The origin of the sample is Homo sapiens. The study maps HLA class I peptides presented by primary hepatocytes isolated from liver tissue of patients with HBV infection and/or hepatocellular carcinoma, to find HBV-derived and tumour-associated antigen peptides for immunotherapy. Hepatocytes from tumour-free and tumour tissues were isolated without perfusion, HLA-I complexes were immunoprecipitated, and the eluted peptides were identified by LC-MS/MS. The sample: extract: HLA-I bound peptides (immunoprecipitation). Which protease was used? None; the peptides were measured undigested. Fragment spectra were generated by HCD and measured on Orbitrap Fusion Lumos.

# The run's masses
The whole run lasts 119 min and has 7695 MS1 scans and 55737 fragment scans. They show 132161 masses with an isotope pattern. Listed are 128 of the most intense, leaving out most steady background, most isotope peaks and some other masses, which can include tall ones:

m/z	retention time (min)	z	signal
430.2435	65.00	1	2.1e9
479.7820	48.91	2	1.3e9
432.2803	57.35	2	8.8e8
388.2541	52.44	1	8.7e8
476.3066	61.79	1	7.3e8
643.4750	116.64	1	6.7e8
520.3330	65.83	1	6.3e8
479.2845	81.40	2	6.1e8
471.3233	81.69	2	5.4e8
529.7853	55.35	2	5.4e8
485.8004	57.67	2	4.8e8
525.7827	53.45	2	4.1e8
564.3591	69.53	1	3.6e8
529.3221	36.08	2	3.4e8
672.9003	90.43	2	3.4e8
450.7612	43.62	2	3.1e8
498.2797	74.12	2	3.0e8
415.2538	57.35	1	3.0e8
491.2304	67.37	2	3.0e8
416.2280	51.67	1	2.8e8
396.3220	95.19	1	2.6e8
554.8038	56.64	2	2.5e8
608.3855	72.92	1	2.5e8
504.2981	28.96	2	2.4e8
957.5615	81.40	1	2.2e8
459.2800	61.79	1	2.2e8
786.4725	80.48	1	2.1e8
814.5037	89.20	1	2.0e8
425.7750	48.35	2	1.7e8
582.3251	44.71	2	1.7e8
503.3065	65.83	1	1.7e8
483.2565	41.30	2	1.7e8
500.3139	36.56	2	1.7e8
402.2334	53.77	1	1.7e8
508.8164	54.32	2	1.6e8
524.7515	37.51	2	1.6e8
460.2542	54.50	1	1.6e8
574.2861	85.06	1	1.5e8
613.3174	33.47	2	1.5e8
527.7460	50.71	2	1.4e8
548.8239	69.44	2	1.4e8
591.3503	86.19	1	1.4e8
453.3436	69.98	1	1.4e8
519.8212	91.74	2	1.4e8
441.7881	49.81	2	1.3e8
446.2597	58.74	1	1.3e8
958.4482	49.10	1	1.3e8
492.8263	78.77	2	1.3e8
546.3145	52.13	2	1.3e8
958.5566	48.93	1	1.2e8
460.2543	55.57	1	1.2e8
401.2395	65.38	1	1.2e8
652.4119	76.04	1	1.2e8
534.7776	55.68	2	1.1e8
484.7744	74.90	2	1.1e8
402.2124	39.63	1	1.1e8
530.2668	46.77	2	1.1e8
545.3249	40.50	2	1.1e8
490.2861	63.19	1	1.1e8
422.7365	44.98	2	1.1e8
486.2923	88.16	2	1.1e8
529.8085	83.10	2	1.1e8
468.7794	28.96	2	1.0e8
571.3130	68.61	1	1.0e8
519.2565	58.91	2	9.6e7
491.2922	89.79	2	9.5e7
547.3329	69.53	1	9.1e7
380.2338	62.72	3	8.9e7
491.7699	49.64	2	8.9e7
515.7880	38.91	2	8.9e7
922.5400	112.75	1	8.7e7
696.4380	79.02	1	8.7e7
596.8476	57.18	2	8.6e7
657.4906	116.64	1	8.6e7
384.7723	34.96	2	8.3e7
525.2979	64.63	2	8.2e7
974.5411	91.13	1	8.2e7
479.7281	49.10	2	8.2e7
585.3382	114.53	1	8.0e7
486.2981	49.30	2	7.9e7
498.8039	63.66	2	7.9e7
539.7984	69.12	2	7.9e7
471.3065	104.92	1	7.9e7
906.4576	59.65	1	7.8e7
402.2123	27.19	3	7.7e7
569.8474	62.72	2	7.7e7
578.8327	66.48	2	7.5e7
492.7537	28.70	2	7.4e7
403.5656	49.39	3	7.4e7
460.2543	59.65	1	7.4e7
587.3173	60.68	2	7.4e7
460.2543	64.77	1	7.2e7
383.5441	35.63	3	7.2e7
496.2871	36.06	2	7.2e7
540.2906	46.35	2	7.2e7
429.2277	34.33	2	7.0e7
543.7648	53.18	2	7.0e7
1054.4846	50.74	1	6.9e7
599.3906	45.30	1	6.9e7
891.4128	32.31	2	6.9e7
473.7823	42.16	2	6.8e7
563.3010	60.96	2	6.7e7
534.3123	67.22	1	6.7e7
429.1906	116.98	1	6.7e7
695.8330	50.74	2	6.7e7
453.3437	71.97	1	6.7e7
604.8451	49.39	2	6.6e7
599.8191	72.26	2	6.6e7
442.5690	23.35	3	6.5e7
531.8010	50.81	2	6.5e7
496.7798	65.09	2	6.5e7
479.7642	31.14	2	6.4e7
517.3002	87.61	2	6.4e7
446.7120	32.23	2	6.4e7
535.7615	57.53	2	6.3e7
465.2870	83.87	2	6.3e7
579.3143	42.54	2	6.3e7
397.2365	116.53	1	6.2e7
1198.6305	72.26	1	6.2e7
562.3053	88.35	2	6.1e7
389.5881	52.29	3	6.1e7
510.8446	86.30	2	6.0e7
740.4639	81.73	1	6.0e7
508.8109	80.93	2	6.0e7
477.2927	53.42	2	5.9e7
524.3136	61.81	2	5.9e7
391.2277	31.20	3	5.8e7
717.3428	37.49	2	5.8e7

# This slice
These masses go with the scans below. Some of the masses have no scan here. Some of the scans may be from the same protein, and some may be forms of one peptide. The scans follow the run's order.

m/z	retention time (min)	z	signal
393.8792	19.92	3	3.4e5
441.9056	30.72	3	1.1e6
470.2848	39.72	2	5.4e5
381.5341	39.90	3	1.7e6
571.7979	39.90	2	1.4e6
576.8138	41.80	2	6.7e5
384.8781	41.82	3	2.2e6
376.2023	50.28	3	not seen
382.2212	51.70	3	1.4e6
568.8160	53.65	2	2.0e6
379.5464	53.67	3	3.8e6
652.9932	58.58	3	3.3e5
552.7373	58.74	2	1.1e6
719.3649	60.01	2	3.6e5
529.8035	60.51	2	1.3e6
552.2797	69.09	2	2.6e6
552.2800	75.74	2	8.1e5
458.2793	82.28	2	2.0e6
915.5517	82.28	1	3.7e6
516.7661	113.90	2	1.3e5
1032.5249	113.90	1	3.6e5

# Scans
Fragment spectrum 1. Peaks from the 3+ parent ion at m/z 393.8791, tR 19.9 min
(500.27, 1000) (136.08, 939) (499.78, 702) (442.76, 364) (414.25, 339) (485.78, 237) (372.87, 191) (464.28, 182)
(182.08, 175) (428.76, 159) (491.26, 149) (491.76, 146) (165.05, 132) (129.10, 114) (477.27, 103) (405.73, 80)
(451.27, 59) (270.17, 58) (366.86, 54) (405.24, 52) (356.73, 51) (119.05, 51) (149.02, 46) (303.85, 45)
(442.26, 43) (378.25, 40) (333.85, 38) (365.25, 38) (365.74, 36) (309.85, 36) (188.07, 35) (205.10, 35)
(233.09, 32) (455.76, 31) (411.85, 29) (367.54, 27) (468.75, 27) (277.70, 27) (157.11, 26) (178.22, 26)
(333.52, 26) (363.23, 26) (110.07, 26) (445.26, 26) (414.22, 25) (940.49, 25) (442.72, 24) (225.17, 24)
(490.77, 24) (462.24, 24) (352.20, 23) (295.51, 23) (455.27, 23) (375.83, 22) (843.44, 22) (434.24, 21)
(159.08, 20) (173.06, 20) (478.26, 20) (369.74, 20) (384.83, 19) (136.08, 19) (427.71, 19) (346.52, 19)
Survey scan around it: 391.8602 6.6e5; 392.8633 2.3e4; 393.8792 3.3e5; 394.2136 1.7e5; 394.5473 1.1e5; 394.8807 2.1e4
Assignment: RIKRTGDGNY
Conf.: near certain, 99%
Source protein: Stearoyl-CoA desaturase (SCD, O00767)
Peaks accounted for: [(182.08, "y1"), (277.70, "b4++"), (356.73, "b6++"), (414.25, "b7++"), (442.76, "b8++"), (499.78, "b9++"), (405.24, "b7-H2O++"), (405.73, "b7-NH3++"), (434.24, "b8-NH3++"), (490.77, "b9-H2O++"), (491.26, "b9-NH3++"), (159.08, "TG internal"), (173.06, "GD internal"), (136.08, "immonium Y")]

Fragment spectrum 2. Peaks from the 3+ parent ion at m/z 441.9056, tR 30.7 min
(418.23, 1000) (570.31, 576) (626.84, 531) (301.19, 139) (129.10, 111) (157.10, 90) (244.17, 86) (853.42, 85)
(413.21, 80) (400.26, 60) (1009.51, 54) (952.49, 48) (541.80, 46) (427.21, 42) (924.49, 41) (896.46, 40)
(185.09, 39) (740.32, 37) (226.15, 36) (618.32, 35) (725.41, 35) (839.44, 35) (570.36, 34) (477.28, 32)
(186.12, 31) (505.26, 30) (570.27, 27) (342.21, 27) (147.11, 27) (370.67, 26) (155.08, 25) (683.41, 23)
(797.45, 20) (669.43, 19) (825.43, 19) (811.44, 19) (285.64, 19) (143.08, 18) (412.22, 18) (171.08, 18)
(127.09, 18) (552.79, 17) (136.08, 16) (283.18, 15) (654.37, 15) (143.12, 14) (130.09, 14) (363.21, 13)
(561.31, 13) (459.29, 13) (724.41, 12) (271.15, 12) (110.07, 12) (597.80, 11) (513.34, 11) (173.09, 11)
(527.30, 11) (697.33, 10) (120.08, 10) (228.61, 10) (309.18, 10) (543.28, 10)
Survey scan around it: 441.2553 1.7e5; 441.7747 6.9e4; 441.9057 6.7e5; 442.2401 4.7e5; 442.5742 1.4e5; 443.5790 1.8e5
Assignment: unidentified

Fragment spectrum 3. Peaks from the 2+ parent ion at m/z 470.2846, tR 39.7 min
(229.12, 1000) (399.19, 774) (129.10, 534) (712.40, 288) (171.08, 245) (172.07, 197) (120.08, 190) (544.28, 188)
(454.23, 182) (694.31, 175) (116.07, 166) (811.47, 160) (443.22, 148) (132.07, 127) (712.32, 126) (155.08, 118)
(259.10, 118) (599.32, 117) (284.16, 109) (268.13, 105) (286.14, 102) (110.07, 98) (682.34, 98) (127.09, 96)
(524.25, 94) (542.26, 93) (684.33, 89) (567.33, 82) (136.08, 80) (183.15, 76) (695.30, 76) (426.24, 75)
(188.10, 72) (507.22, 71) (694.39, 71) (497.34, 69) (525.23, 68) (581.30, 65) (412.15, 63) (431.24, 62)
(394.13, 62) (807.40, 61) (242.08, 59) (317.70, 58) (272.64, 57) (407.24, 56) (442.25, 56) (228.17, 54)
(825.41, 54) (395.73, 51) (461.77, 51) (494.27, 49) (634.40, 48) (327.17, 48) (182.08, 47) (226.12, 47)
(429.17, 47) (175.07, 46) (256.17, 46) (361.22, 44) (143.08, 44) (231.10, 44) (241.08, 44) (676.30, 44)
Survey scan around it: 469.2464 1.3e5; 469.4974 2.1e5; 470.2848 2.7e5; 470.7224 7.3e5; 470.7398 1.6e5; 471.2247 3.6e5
Assignment: KVIGVHSSL
Conf.: near certain, 99%
Source protein: Membrane-spanning 4-domains subfamily A member 6E (MS4A6E, Q96DS6)
Peaks accounted for: [(443.22, "y4"), (599.32, "y6"), (712.40, "y7"), (811.47, "y8"), (228.17, "b2"), (497.34, "b5"), (634.40, "b6"), (317.70, "b6++"), (361.22, "b7++"), (581.30, "y6-H2O"), (694.39, "y7-H2O"), (395.73, "b8-H2O++"), (461.77, "parent-NH3++"), (110.07, "immonium H")]

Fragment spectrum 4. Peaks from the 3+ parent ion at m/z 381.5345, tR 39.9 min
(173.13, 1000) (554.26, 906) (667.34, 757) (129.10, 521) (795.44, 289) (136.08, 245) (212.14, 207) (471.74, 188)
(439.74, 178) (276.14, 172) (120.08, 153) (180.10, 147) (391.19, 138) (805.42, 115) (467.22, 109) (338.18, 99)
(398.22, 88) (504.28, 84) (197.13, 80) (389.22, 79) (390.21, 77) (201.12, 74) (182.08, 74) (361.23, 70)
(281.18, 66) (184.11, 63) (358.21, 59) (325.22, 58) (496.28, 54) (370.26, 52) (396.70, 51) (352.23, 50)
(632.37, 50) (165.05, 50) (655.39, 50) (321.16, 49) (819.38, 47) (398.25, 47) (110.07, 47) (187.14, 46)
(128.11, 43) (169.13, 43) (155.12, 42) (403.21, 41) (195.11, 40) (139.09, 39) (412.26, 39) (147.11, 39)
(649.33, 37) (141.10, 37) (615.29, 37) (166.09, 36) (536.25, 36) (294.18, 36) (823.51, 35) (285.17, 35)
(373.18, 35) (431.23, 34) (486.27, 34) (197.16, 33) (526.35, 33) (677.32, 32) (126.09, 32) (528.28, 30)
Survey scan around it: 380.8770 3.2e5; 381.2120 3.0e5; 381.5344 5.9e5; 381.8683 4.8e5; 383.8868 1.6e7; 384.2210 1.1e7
Assignment: SLM(ox)KISERY
Conf.: near certain, 99%
Source protein: Cytochrome P450 2A6 (CYP2A6, P11509) (or a close relative)
Peaks accounted for: [(182.08, "y1"), (338.18, "y2"), (467.22, "y3"), (554.26, "y4"), (667.34, "y5"), (795.44, "y6"), (398.22, "y6++"), (471.74, "y7++"), (528.28, "y8++"), (201.12, "b2"), (805.42, "b7"), (403.21, "b7++"), (321.16, "y2-NH3"), (536.25, "y4-H2O"), (649.33, "y5-H2O"), (439.74, "y7-CH4SO++"), (496.28, "y8-CH4SO++"), (412.26, "b4-CH4SO"), (173.13, "a2"), (276.14, "M(ox)K internal"), (373.18, "SER internal"), (389.22, "LM(ox)K internal"), (486.27, "ISER internal"), (136.08, "immonium Y")]

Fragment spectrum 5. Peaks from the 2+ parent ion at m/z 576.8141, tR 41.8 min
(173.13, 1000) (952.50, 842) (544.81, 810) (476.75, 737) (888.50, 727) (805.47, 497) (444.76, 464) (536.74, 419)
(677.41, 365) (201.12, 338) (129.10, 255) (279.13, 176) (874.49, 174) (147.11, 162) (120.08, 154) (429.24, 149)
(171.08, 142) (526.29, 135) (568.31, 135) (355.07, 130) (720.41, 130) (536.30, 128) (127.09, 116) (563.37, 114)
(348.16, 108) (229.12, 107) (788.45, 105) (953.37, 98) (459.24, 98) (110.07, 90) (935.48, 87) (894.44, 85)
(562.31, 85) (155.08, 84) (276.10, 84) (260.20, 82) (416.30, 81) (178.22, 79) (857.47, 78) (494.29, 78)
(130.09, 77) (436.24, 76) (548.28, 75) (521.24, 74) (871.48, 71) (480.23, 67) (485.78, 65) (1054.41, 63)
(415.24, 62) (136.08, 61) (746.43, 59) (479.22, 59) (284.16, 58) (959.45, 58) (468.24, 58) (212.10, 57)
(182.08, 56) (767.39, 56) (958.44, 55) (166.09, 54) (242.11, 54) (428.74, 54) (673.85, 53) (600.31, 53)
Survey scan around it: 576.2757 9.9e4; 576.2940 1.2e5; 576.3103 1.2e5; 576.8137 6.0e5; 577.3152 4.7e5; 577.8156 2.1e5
Assignment: TVM(ox)QNFRLK
Conf.: near certain, 99%
Source protein: Cytochrome P450 2A6 (CYP2A6, P11509) (or a close relative)
Peaks accounted for: [(147.11, "y1"), (260.20, "y2"), (416.30, "y3"), (563.37, "y4"), (677.41, "y5"), (805.47, "y6"), (952.50, "y7"), (476.75, "y7++"), (526.29, "y8++"), (201.12, "b2"), (348.16, "b3"), (129.10, "y1-H2O"), (130.09, "y1-NH3"), (788.45, "y6-NH3"), (888.50, "y7-CH4SO"), (935.48, "y7-NH3"), (444.76, "y7-CH4SO++"), (468.24, "y7-NH3++"), (494.29, "y8-CH4SO++"), (284.16, "b3-CH4SO"), (173.13, "a2"), (544.81, "parent-CH4SO++"), (568.31, "parent-NH3++"), (276.10, "M(ox)Q internal"), (120.08, "immonium F")]

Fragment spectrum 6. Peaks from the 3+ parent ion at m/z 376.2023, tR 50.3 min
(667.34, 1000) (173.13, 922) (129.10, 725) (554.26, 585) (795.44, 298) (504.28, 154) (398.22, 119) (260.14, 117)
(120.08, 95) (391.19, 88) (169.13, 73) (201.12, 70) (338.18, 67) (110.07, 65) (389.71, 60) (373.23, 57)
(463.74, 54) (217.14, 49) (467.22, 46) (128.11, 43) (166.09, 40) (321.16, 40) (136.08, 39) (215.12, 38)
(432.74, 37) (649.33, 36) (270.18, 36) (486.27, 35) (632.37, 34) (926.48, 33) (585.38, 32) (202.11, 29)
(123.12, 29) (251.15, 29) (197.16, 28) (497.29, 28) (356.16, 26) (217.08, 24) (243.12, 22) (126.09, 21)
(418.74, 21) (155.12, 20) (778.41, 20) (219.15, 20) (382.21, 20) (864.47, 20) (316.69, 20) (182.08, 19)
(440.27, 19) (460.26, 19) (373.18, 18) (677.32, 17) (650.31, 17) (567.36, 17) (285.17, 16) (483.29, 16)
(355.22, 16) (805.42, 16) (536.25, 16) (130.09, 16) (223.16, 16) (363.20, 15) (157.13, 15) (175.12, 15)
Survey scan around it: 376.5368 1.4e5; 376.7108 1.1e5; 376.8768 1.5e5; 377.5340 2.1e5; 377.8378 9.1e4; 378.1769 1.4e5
Compared with scan 4, the neutral mass is about 16.00 Da lighter. Shared peaks include scan 4's b2, y1, y2, y3, y4, y5, y6 and y6++. Shifted by that mass, divided by the ion's charge: that scan's y7++ to 463.74.
Assignment: SLMKISERY
Conf.: near certain, 99%
Source protein: Cytochrome P450 2A6 (CYP2A6, P11509) (or a close relative)
Peaks accounted for: [(182.08, "y1"), (338.18, "y2"), (467.22, "y3"), (554.26, "y4"), (667.34, "y5"), (795.44, "y6"), (398.22, "y6++"), (926.48, "y7"), (463.74, "y7++"), (201.12, "b2"), (460.26, "b4"), (321.16, "y2-NH3"), (536.25, "y4-H2O"), (649.33, "y5-H2O"), (650.31, "y5-NH3"), (778.41, "y6-NH3"), (389.71, "y6-NH3++"), (173.13, "a2"), (217.08, "SE internal"), (260.14, "MK internal"), (373.18, "SER internal"), (373.23, "LMK internal"), (486.27, "ISER internal"), (136.08, "immonium Y")]

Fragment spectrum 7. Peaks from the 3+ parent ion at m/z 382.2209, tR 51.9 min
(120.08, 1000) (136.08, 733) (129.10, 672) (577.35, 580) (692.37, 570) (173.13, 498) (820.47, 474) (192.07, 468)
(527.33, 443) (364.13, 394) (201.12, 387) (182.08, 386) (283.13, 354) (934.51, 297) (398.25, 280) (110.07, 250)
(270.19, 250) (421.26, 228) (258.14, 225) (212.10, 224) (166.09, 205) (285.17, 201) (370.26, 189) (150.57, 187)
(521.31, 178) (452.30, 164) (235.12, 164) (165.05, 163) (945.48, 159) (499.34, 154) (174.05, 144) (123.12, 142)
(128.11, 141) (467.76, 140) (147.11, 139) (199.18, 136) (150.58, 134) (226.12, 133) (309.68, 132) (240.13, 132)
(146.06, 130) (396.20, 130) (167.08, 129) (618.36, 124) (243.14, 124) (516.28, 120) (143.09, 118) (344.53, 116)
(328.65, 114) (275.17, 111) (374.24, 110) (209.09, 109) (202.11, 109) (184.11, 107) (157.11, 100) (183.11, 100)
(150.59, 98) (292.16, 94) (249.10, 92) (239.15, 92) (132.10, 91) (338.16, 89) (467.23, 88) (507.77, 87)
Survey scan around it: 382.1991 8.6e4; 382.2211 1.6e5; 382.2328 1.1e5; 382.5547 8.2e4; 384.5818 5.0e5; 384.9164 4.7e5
Assignment: LPNKDGVVRF
Conf.: near certain, 99%
Source protein: Tuberin (TSC2, P49815)
Peaks accounted for: [(166.09, "y1"), (421.26, "y3"), (577.35, "y5"), (692.37, "y6"), (820.47, "y7"), (934.51, "y8"), (467.76, "y8++"), (516.28, "y9++"), (344.53, "y9+++"), (507.77, "y9-NH3++"), (120.08, "immonium F")]

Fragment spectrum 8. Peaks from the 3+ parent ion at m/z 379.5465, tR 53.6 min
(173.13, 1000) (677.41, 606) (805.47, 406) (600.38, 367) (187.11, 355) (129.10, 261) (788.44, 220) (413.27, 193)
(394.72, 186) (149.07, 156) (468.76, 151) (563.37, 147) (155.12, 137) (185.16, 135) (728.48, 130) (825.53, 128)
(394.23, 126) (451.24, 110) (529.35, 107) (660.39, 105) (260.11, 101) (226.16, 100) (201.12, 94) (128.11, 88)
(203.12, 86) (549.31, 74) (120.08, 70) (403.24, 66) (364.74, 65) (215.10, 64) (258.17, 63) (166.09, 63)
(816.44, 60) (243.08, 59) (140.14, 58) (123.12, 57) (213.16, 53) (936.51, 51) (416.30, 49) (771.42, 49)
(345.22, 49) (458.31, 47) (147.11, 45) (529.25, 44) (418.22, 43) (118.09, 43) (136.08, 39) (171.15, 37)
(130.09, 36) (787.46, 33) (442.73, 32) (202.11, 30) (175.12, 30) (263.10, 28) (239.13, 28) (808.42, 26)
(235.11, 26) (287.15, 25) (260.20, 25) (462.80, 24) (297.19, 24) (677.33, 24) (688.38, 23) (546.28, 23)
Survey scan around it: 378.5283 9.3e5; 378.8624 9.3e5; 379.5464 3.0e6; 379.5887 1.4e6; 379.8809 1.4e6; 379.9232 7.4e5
Relative to scan 5, this peptide measures about 16.00 Da lighter. The peaks in common include scan 5's b2, y1, y2, y3, y4, y5 and y6. Moved by the same mass, divided by the ion's charge: scan 5's y7 to 936.51, y7++ to 468.76.
Assignment: TVMQNFRLK
Conf.: near certain, 99%
Source protein: Cytochrome P450 2A6 (CYP2A6, P11509) (or a close relative)
Peaks accounted for: [(147.11, "y1"), (260.20, "y2"), (416.30, "y3"), (563.37, "y4"), (677.41, "y5"), (805.47, "y6"), (403.24, "y6++"), (936.51, "y7"), (468.76, "y7++"), (201.12, "b2"), (129.10, "y1-H2O"), (130.09, "y1-NH3"), (660.39, "y5-NH3"), (788.44, "y6-NH3"), (394.72, "y6-NH3++"), (173.13, "a2"), (260.11, "MQ internal"), (418.22, "NFR internal"), (546.28, "QNFR internal"), (120.08, "immonium F")]
Probably mixed in: IVVPKAAIVAR/3 at m/z 379.59, with y1 175.12, b2 213.16, y3 345.22, y4 458.31, y5 529.35, y6 600.38, y7 728.48, y8 825.53

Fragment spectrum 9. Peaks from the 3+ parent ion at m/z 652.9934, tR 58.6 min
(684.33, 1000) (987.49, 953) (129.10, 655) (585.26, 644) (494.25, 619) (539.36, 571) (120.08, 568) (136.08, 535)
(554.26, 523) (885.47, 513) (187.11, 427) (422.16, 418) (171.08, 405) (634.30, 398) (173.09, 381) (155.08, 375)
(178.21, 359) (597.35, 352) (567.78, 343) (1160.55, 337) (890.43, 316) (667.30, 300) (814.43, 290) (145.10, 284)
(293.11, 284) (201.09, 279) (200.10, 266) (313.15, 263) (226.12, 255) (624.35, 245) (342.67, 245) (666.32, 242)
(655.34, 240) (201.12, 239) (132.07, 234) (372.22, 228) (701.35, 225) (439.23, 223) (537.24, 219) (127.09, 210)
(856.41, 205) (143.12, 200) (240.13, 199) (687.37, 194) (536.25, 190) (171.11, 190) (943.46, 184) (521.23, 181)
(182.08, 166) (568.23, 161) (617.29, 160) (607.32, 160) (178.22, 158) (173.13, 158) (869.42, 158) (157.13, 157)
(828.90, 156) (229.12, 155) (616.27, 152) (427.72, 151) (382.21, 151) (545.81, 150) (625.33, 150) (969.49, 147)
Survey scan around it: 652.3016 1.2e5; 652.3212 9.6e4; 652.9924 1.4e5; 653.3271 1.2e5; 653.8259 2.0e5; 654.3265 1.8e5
Assignment: unknown

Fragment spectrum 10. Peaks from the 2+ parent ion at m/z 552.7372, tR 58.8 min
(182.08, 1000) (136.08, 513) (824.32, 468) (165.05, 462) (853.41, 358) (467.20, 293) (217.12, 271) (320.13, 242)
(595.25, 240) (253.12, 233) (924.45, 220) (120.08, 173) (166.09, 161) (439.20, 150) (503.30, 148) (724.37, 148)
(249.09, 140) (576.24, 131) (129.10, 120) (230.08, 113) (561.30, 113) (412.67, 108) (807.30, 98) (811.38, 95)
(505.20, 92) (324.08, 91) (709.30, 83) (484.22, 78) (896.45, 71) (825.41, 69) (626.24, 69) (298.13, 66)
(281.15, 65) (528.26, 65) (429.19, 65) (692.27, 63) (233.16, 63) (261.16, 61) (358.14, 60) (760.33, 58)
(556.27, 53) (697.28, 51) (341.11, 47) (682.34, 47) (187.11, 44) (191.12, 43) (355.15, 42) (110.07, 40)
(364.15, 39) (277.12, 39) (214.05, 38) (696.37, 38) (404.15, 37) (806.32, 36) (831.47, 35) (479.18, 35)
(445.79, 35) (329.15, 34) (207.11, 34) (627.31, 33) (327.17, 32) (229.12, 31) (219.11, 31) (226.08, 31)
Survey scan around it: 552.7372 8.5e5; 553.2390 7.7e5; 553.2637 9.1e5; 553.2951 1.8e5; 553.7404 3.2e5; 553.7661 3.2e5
Assignment: TM(ox)AFQNDVY
Conf.: near certain, 99%
Source protein: Stearoyl-CoA desaturase (SCD, O00767)
Peaks accounted for: [(182.08, "y1"), (281.15, "y2"), (249.09, "b2"), (320.13, "b3"), (467.20, "b4"), (595.25, "b5"), (709.30, "b6"), (824.32, "b7"), (692.27, "b6-NH3"), (760.33, "b7-CH4SO"), (806.32, "b7-H2O"), (807.30, "b7-NH3"), (439.20, "a4"), (191.12, "AF-CO internal"), (219.11, "AF internal"), (230.08, "ND internal"), (329.15, "NDV internal"), (358.14, "QND internal"), (505.20, "FQND internal"), (120.08, "immonium F"), (136.08, "immonium Y")]

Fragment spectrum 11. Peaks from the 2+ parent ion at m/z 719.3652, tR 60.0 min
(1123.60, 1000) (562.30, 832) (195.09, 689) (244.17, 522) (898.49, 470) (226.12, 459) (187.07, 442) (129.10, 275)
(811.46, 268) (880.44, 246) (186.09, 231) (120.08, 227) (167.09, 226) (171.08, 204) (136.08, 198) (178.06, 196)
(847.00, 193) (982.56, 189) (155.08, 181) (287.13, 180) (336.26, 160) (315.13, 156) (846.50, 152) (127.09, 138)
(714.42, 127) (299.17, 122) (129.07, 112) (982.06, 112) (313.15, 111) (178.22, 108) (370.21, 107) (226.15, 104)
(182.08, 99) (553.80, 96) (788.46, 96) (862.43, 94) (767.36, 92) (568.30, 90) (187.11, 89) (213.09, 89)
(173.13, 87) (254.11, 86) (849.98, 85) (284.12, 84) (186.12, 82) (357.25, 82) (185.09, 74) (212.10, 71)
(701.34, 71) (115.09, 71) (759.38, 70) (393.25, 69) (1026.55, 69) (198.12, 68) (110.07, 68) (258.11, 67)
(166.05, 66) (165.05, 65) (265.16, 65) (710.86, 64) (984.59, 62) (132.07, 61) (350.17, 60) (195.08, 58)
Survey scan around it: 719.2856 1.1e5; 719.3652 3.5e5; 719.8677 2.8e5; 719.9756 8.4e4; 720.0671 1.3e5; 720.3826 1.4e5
Assignment: GAGEPQSPDELLPK
Conf.: near certain, 99%
Source protein: Mitochondrial import receptor subunit TOM22 homolog (TOMM22, Q9NS69)
Peaks accounted for: [(244.17, "y2"), (357.25, "y3"), (811.46, "y7"), (898.49, "y8"), (1026.55, "y9"), (1123.60, "y10"), (562.30, "y10++"), (129.07, "b2"), (186.09, "b3"), (315.13, "b4"), (129.10, "y1-H2O"), (226.15, "y2-H2O"), (287.13, "a4"), (258.11, "AGE internal"), (284.12, "GEP internal"), (313.15, "PQS internal"), (568.30, "PDELL internal")]

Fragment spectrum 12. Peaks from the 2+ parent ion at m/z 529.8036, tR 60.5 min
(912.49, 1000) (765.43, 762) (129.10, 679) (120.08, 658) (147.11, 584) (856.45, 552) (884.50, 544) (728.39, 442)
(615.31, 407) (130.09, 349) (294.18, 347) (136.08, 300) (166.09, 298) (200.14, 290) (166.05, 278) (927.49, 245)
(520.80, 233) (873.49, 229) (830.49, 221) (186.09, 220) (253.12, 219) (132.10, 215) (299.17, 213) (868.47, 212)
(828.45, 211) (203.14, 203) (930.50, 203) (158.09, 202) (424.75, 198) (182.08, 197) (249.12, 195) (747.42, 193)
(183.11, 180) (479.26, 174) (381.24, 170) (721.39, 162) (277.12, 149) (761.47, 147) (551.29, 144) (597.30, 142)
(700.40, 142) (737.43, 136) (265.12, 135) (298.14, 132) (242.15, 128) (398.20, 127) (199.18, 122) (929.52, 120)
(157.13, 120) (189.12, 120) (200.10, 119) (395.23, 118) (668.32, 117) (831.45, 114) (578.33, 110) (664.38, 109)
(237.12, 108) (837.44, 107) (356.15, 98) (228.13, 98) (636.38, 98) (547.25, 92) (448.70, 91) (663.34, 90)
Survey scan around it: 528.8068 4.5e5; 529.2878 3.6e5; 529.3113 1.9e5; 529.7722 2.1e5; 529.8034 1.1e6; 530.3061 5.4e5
Assignment: (pyro)-QVSPRITFK
Conf.: near certain, 99%
Source protein: Proton myo-inositol cotransporter (SLC2A13, Q96QE2)
Peaks accounted for: [(147.11, "y1"), (294.18, "y2"), (395.23, "y3"), (761.47, "y6"), (381.24, "y6++"), (424.75, "y7++"), (298.14, "b3"), (551.29, "b5"), (664.38, "b6"), (765.43, "b7"), (912.49, "b8"), (129.10, "y1-H2O"), (130.09, "y1-NH3"), (830.49, "y7-H2O"), (747.42, "b7-H2O"), (183.11, "a2"), (636.38, "a6"), (737.43, "a7"), (884.50, "a8"), (520.80, "parent-H2O++"), (120.08, "immonium F")]

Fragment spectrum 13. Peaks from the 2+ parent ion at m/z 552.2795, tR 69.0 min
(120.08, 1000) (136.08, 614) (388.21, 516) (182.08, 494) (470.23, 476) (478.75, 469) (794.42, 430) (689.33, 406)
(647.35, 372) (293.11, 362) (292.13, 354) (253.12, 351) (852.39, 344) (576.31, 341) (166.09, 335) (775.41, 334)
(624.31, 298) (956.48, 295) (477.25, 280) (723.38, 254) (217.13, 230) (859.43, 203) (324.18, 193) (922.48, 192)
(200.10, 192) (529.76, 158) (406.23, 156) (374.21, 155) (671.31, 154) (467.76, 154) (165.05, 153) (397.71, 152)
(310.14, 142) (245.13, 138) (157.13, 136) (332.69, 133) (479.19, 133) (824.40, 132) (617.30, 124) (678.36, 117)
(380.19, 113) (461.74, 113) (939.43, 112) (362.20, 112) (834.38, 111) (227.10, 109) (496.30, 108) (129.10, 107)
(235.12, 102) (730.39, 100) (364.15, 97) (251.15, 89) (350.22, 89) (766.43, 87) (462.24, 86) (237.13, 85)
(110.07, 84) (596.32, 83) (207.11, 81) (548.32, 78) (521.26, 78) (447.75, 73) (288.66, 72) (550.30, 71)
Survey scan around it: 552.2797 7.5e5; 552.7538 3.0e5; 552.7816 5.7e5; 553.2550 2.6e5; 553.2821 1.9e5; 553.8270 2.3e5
Assignment: FPEIHVAQY
Conf.: near certain, 99%
Source protein: SNW domain-containing protein 1 (SNW1, Q13573)
Peaks accounted for: [(182.08, "y1"), (310.14, "y2"), (617.30, "y5"), (730.39, "y6"), (859.43, "y7"), (956.48, "y8"), (478.75, "y8++"), (245.13, "b2"), (624.31, "b5"), (723.38, "b6"), (362.20, "b6++"), (794.42, "b7"), (397.71, "b7++"), (922.48, "b8"), (461.74, "b8++"), (292.13, "y2-H2O"), (293.11, "y2-NH3"), (364.15, "y3-NH3"), (470.23, "y8-NH3++"), (217.13, "a2"), (596.32, "a5"), (766.43, "a7"), (200.10, "AQ internal"), (227.10, "PE internal"), (237.13, "HV internal"), (251.15, "IH internal"), (350.22, "IHV internal"), (380.19, "EIH internal"), (477.25, "PEIH internal"), (576.31, "PEIHV internal"), (647.35, "PEIHVA internal"), (110.07, "immonium H"), (120.08, "immonium F"), (136.08, "immonium Y")]

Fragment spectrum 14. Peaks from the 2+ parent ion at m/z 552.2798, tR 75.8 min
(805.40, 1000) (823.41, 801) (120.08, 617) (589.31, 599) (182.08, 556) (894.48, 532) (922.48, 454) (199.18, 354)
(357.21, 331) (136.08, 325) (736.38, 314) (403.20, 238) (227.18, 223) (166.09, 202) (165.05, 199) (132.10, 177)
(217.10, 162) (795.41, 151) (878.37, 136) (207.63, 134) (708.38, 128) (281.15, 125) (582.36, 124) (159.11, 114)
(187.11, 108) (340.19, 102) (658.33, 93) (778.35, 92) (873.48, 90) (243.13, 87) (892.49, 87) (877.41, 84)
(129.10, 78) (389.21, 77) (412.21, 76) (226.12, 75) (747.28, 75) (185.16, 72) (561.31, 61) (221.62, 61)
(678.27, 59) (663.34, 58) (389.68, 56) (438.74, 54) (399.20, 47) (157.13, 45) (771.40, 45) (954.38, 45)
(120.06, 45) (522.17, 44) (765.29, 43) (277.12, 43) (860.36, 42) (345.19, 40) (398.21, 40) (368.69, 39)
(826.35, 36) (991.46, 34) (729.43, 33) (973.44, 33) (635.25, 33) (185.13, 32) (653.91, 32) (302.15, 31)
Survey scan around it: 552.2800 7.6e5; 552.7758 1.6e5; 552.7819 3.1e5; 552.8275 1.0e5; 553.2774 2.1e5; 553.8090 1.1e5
Assignment: RTSPFFSVY
Conf.: near certain, 99%
Source protein: Endothelin-converting enzyme 1 (ECE1, P42892)
Peaks accounted for: [(182.08, "y1"), (281.15, "y2"), (345.19, "b3"), (221.62, "b4++"), (589.31, "b5"), (736.38, "b6"), (368.69, "b6++"), (823.41, "b7"), (412.21, "b7++"), (922.48, "b8"), (805.40, "b7-H2O"), (403.20, "b7-H2O++"), (561.31, "a5"), (708.38, "a6"), (795.41, "a7"), (894.48, "a8"), (159.11, "SV-CO internal"), (187.11, "SV internal"), (120.08, "immonium F"), (136.08, "immonium Y")]

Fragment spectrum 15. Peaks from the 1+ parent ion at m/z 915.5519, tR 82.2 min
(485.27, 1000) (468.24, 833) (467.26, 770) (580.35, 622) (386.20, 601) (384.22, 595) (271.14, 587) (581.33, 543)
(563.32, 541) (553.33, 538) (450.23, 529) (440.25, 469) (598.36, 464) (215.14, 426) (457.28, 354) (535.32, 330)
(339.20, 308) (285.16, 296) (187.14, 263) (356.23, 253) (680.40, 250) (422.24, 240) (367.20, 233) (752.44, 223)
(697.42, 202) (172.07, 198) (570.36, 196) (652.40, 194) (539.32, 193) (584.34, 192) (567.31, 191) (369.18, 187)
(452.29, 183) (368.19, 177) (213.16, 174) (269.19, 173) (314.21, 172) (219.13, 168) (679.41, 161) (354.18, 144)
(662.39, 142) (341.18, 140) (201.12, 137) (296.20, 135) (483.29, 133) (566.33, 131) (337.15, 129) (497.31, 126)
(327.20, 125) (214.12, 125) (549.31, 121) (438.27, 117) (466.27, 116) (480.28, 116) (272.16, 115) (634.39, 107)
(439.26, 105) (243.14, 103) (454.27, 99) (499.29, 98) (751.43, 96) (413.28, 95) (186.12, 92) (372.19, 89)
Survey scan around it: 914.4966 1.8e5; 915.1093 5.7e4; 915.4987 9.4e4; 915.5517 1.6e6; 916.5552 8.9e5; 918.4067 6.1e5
Assignment: TLGNVLVTV
Conf.: very likely, 95%
Source protein: Exocyst complex component 1 (EXOC1, Q9NV70)
Peaks accounted for: [(219.13, "y2"), (215.14, "b2"), (272.16, "b3"), (386.20, "b4"), (485.27, "b5"), (598.36, "b6"), (697.42, "b7"), (201.12, "y2-H2O"), (413.28, "y4-H2O"), (368.19, "b4-H2O"), (369.18, "b4-NH3"), (467.26, "b5-H2O"), (468.24, "b5-NH3"), (580.35, "b6-H2O"), (581.33, "b6-NH3"), (679.41, "b7-H2O"), (680.40, "b7-NH3"), (187.14, "a2"), (457.28, "a5"), (570.36, "a6"), (172.07, "GN internal"), (186.12, "NV-CO internal"), (213.16, "VL internal"), (214.12, "NV internal"), (271.14, "GNV internal"), (285.16, "LGN internal"), (296.20, "LVT-H2O internal"), (314.21, "LVT internal"), (327.20, "NVL internal"), (384.22, "LGNV internal")]

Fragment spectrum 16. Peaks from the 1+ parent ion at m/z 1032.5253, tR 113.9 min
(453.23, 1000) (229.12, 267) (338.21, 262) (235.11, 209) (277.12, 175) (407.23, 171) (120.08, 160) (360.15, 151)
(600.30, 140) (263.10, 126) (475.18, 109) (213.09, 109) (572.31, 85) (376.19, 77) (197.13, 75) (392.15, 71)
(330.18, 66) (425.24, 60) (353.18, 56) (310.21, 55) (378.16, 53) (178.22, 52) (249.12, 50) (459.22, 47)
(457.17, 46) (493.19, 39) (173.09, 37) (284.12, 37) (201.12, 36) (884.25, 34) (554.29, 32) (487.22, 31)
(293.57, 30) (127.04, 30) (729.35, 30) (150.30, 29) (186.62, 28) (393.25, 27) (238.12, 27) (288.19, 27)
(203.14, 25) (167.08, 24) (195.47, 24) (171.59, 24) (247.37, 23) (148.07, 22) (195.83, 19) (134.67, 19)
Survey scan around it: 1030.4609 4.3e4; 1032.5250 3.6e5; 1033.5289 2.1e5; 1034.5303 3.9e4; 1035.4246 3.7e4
Assignment: (pyro)-QILDFETAL
Conf.: near certain, 99%
Source protein: Endothelin-converting enzyme 1 (ECE1, P42892)
Peaks accounted for: [(203.14, "y2"), (338.21, "b3"), (453.23, "b4"), (600.30, "b5"), (729.35, "b6"), (197.13, "a2"), (310.21, "a3"), (425.24, "a4"), (572.31, "a5"), (173.09, "TA internal"), (201.12, "LD-CO internal"), (229.12, "LD internal"), (235.11, "DF-CO internal"), (249.12, "FE-CO internal"), (263.10, "DF internal"), (277.12, "FE internal"), (360.15, "FET-H2O internal"), (376.19, "LDF internal"), (378.16, "FET internal"), (392.15, "DFE internal"), (493.19, "DFET internal"), (120.08, "immonium F")]

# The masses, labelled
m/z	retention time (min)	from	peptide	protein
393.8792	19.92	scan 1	RIKRTGDGNY	SCD
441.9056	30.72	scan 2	unassigned	-
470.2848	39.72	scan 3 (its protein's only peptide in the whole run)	KVIGVHSSL	MS4A6E (rests on one peptide)
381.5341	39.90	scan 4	SLM(ox)KISERY	CYP2A6 (or a close relative)
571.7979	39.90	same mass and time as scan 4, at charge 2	SLM(ox)KISERY	CYP2A6 (or a close relative)
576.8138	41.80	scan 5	TVM(ox)QNFRLK	CYP2A6 (or a close relative)
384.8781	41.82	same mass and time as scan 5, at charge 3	TVM(ox)QNFRLK	CYP2A6 (or a close relative)
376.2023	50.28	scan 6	SLMKISERY	CYP2A6 (or a close relative)
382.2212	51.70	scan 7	LPNKDGVVRF	TSC2
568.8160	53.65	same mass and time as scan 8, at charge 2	TVMQNFRLK	CYP2A6 (or a close relative)
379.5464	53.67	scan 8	TVMQNFRLK	CYP2A6 (or a close relative)
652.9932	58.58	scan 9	unassigned	-
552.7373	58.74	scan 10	TM(ox)AFQNDVY	SCD
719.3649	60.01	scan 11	GAGEPQSPDELLPK	TOMM22
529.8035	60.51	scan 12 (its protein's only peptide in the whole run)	(pyro)-QVSPRITFK	SLC2A13 (rests on one peptide)
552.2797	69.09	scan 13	FPEIHVAQY	SNW1
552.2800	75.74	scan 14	RTSPFFSVY	ECE1
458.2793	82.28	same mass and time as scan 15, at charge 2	TLGNVLVTV	EXOC1
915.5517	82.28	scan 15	TLGNVLVTV	EXOC1
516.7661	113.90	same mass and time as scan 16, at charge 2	(pyro)-QILDFETAL	ECE1
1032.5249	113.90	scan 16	(pyro)-QILDFETAL	ECE1

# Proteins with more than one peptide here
- Scans 1 and 10: 2 peptides of Stearoyl-CoA desaturase (SCD, O00767). These scans cover residues 143-151 and 347-356 of its 359 residues.
- Scans 4, 5, 6 and 8: 2 peptides of Cytochrome P450 2A6 (CYP2A6, P11509). These scans cover residues 57-65 and 455-463 of its 494 residues. Each could also come from a close relative.
- Scans 14 and 16: 2 peptides of Endothelin-converting enzyme 1 (ECE1, P42892). These scans cover residues 232-240 and 306-314 of its 770 residues.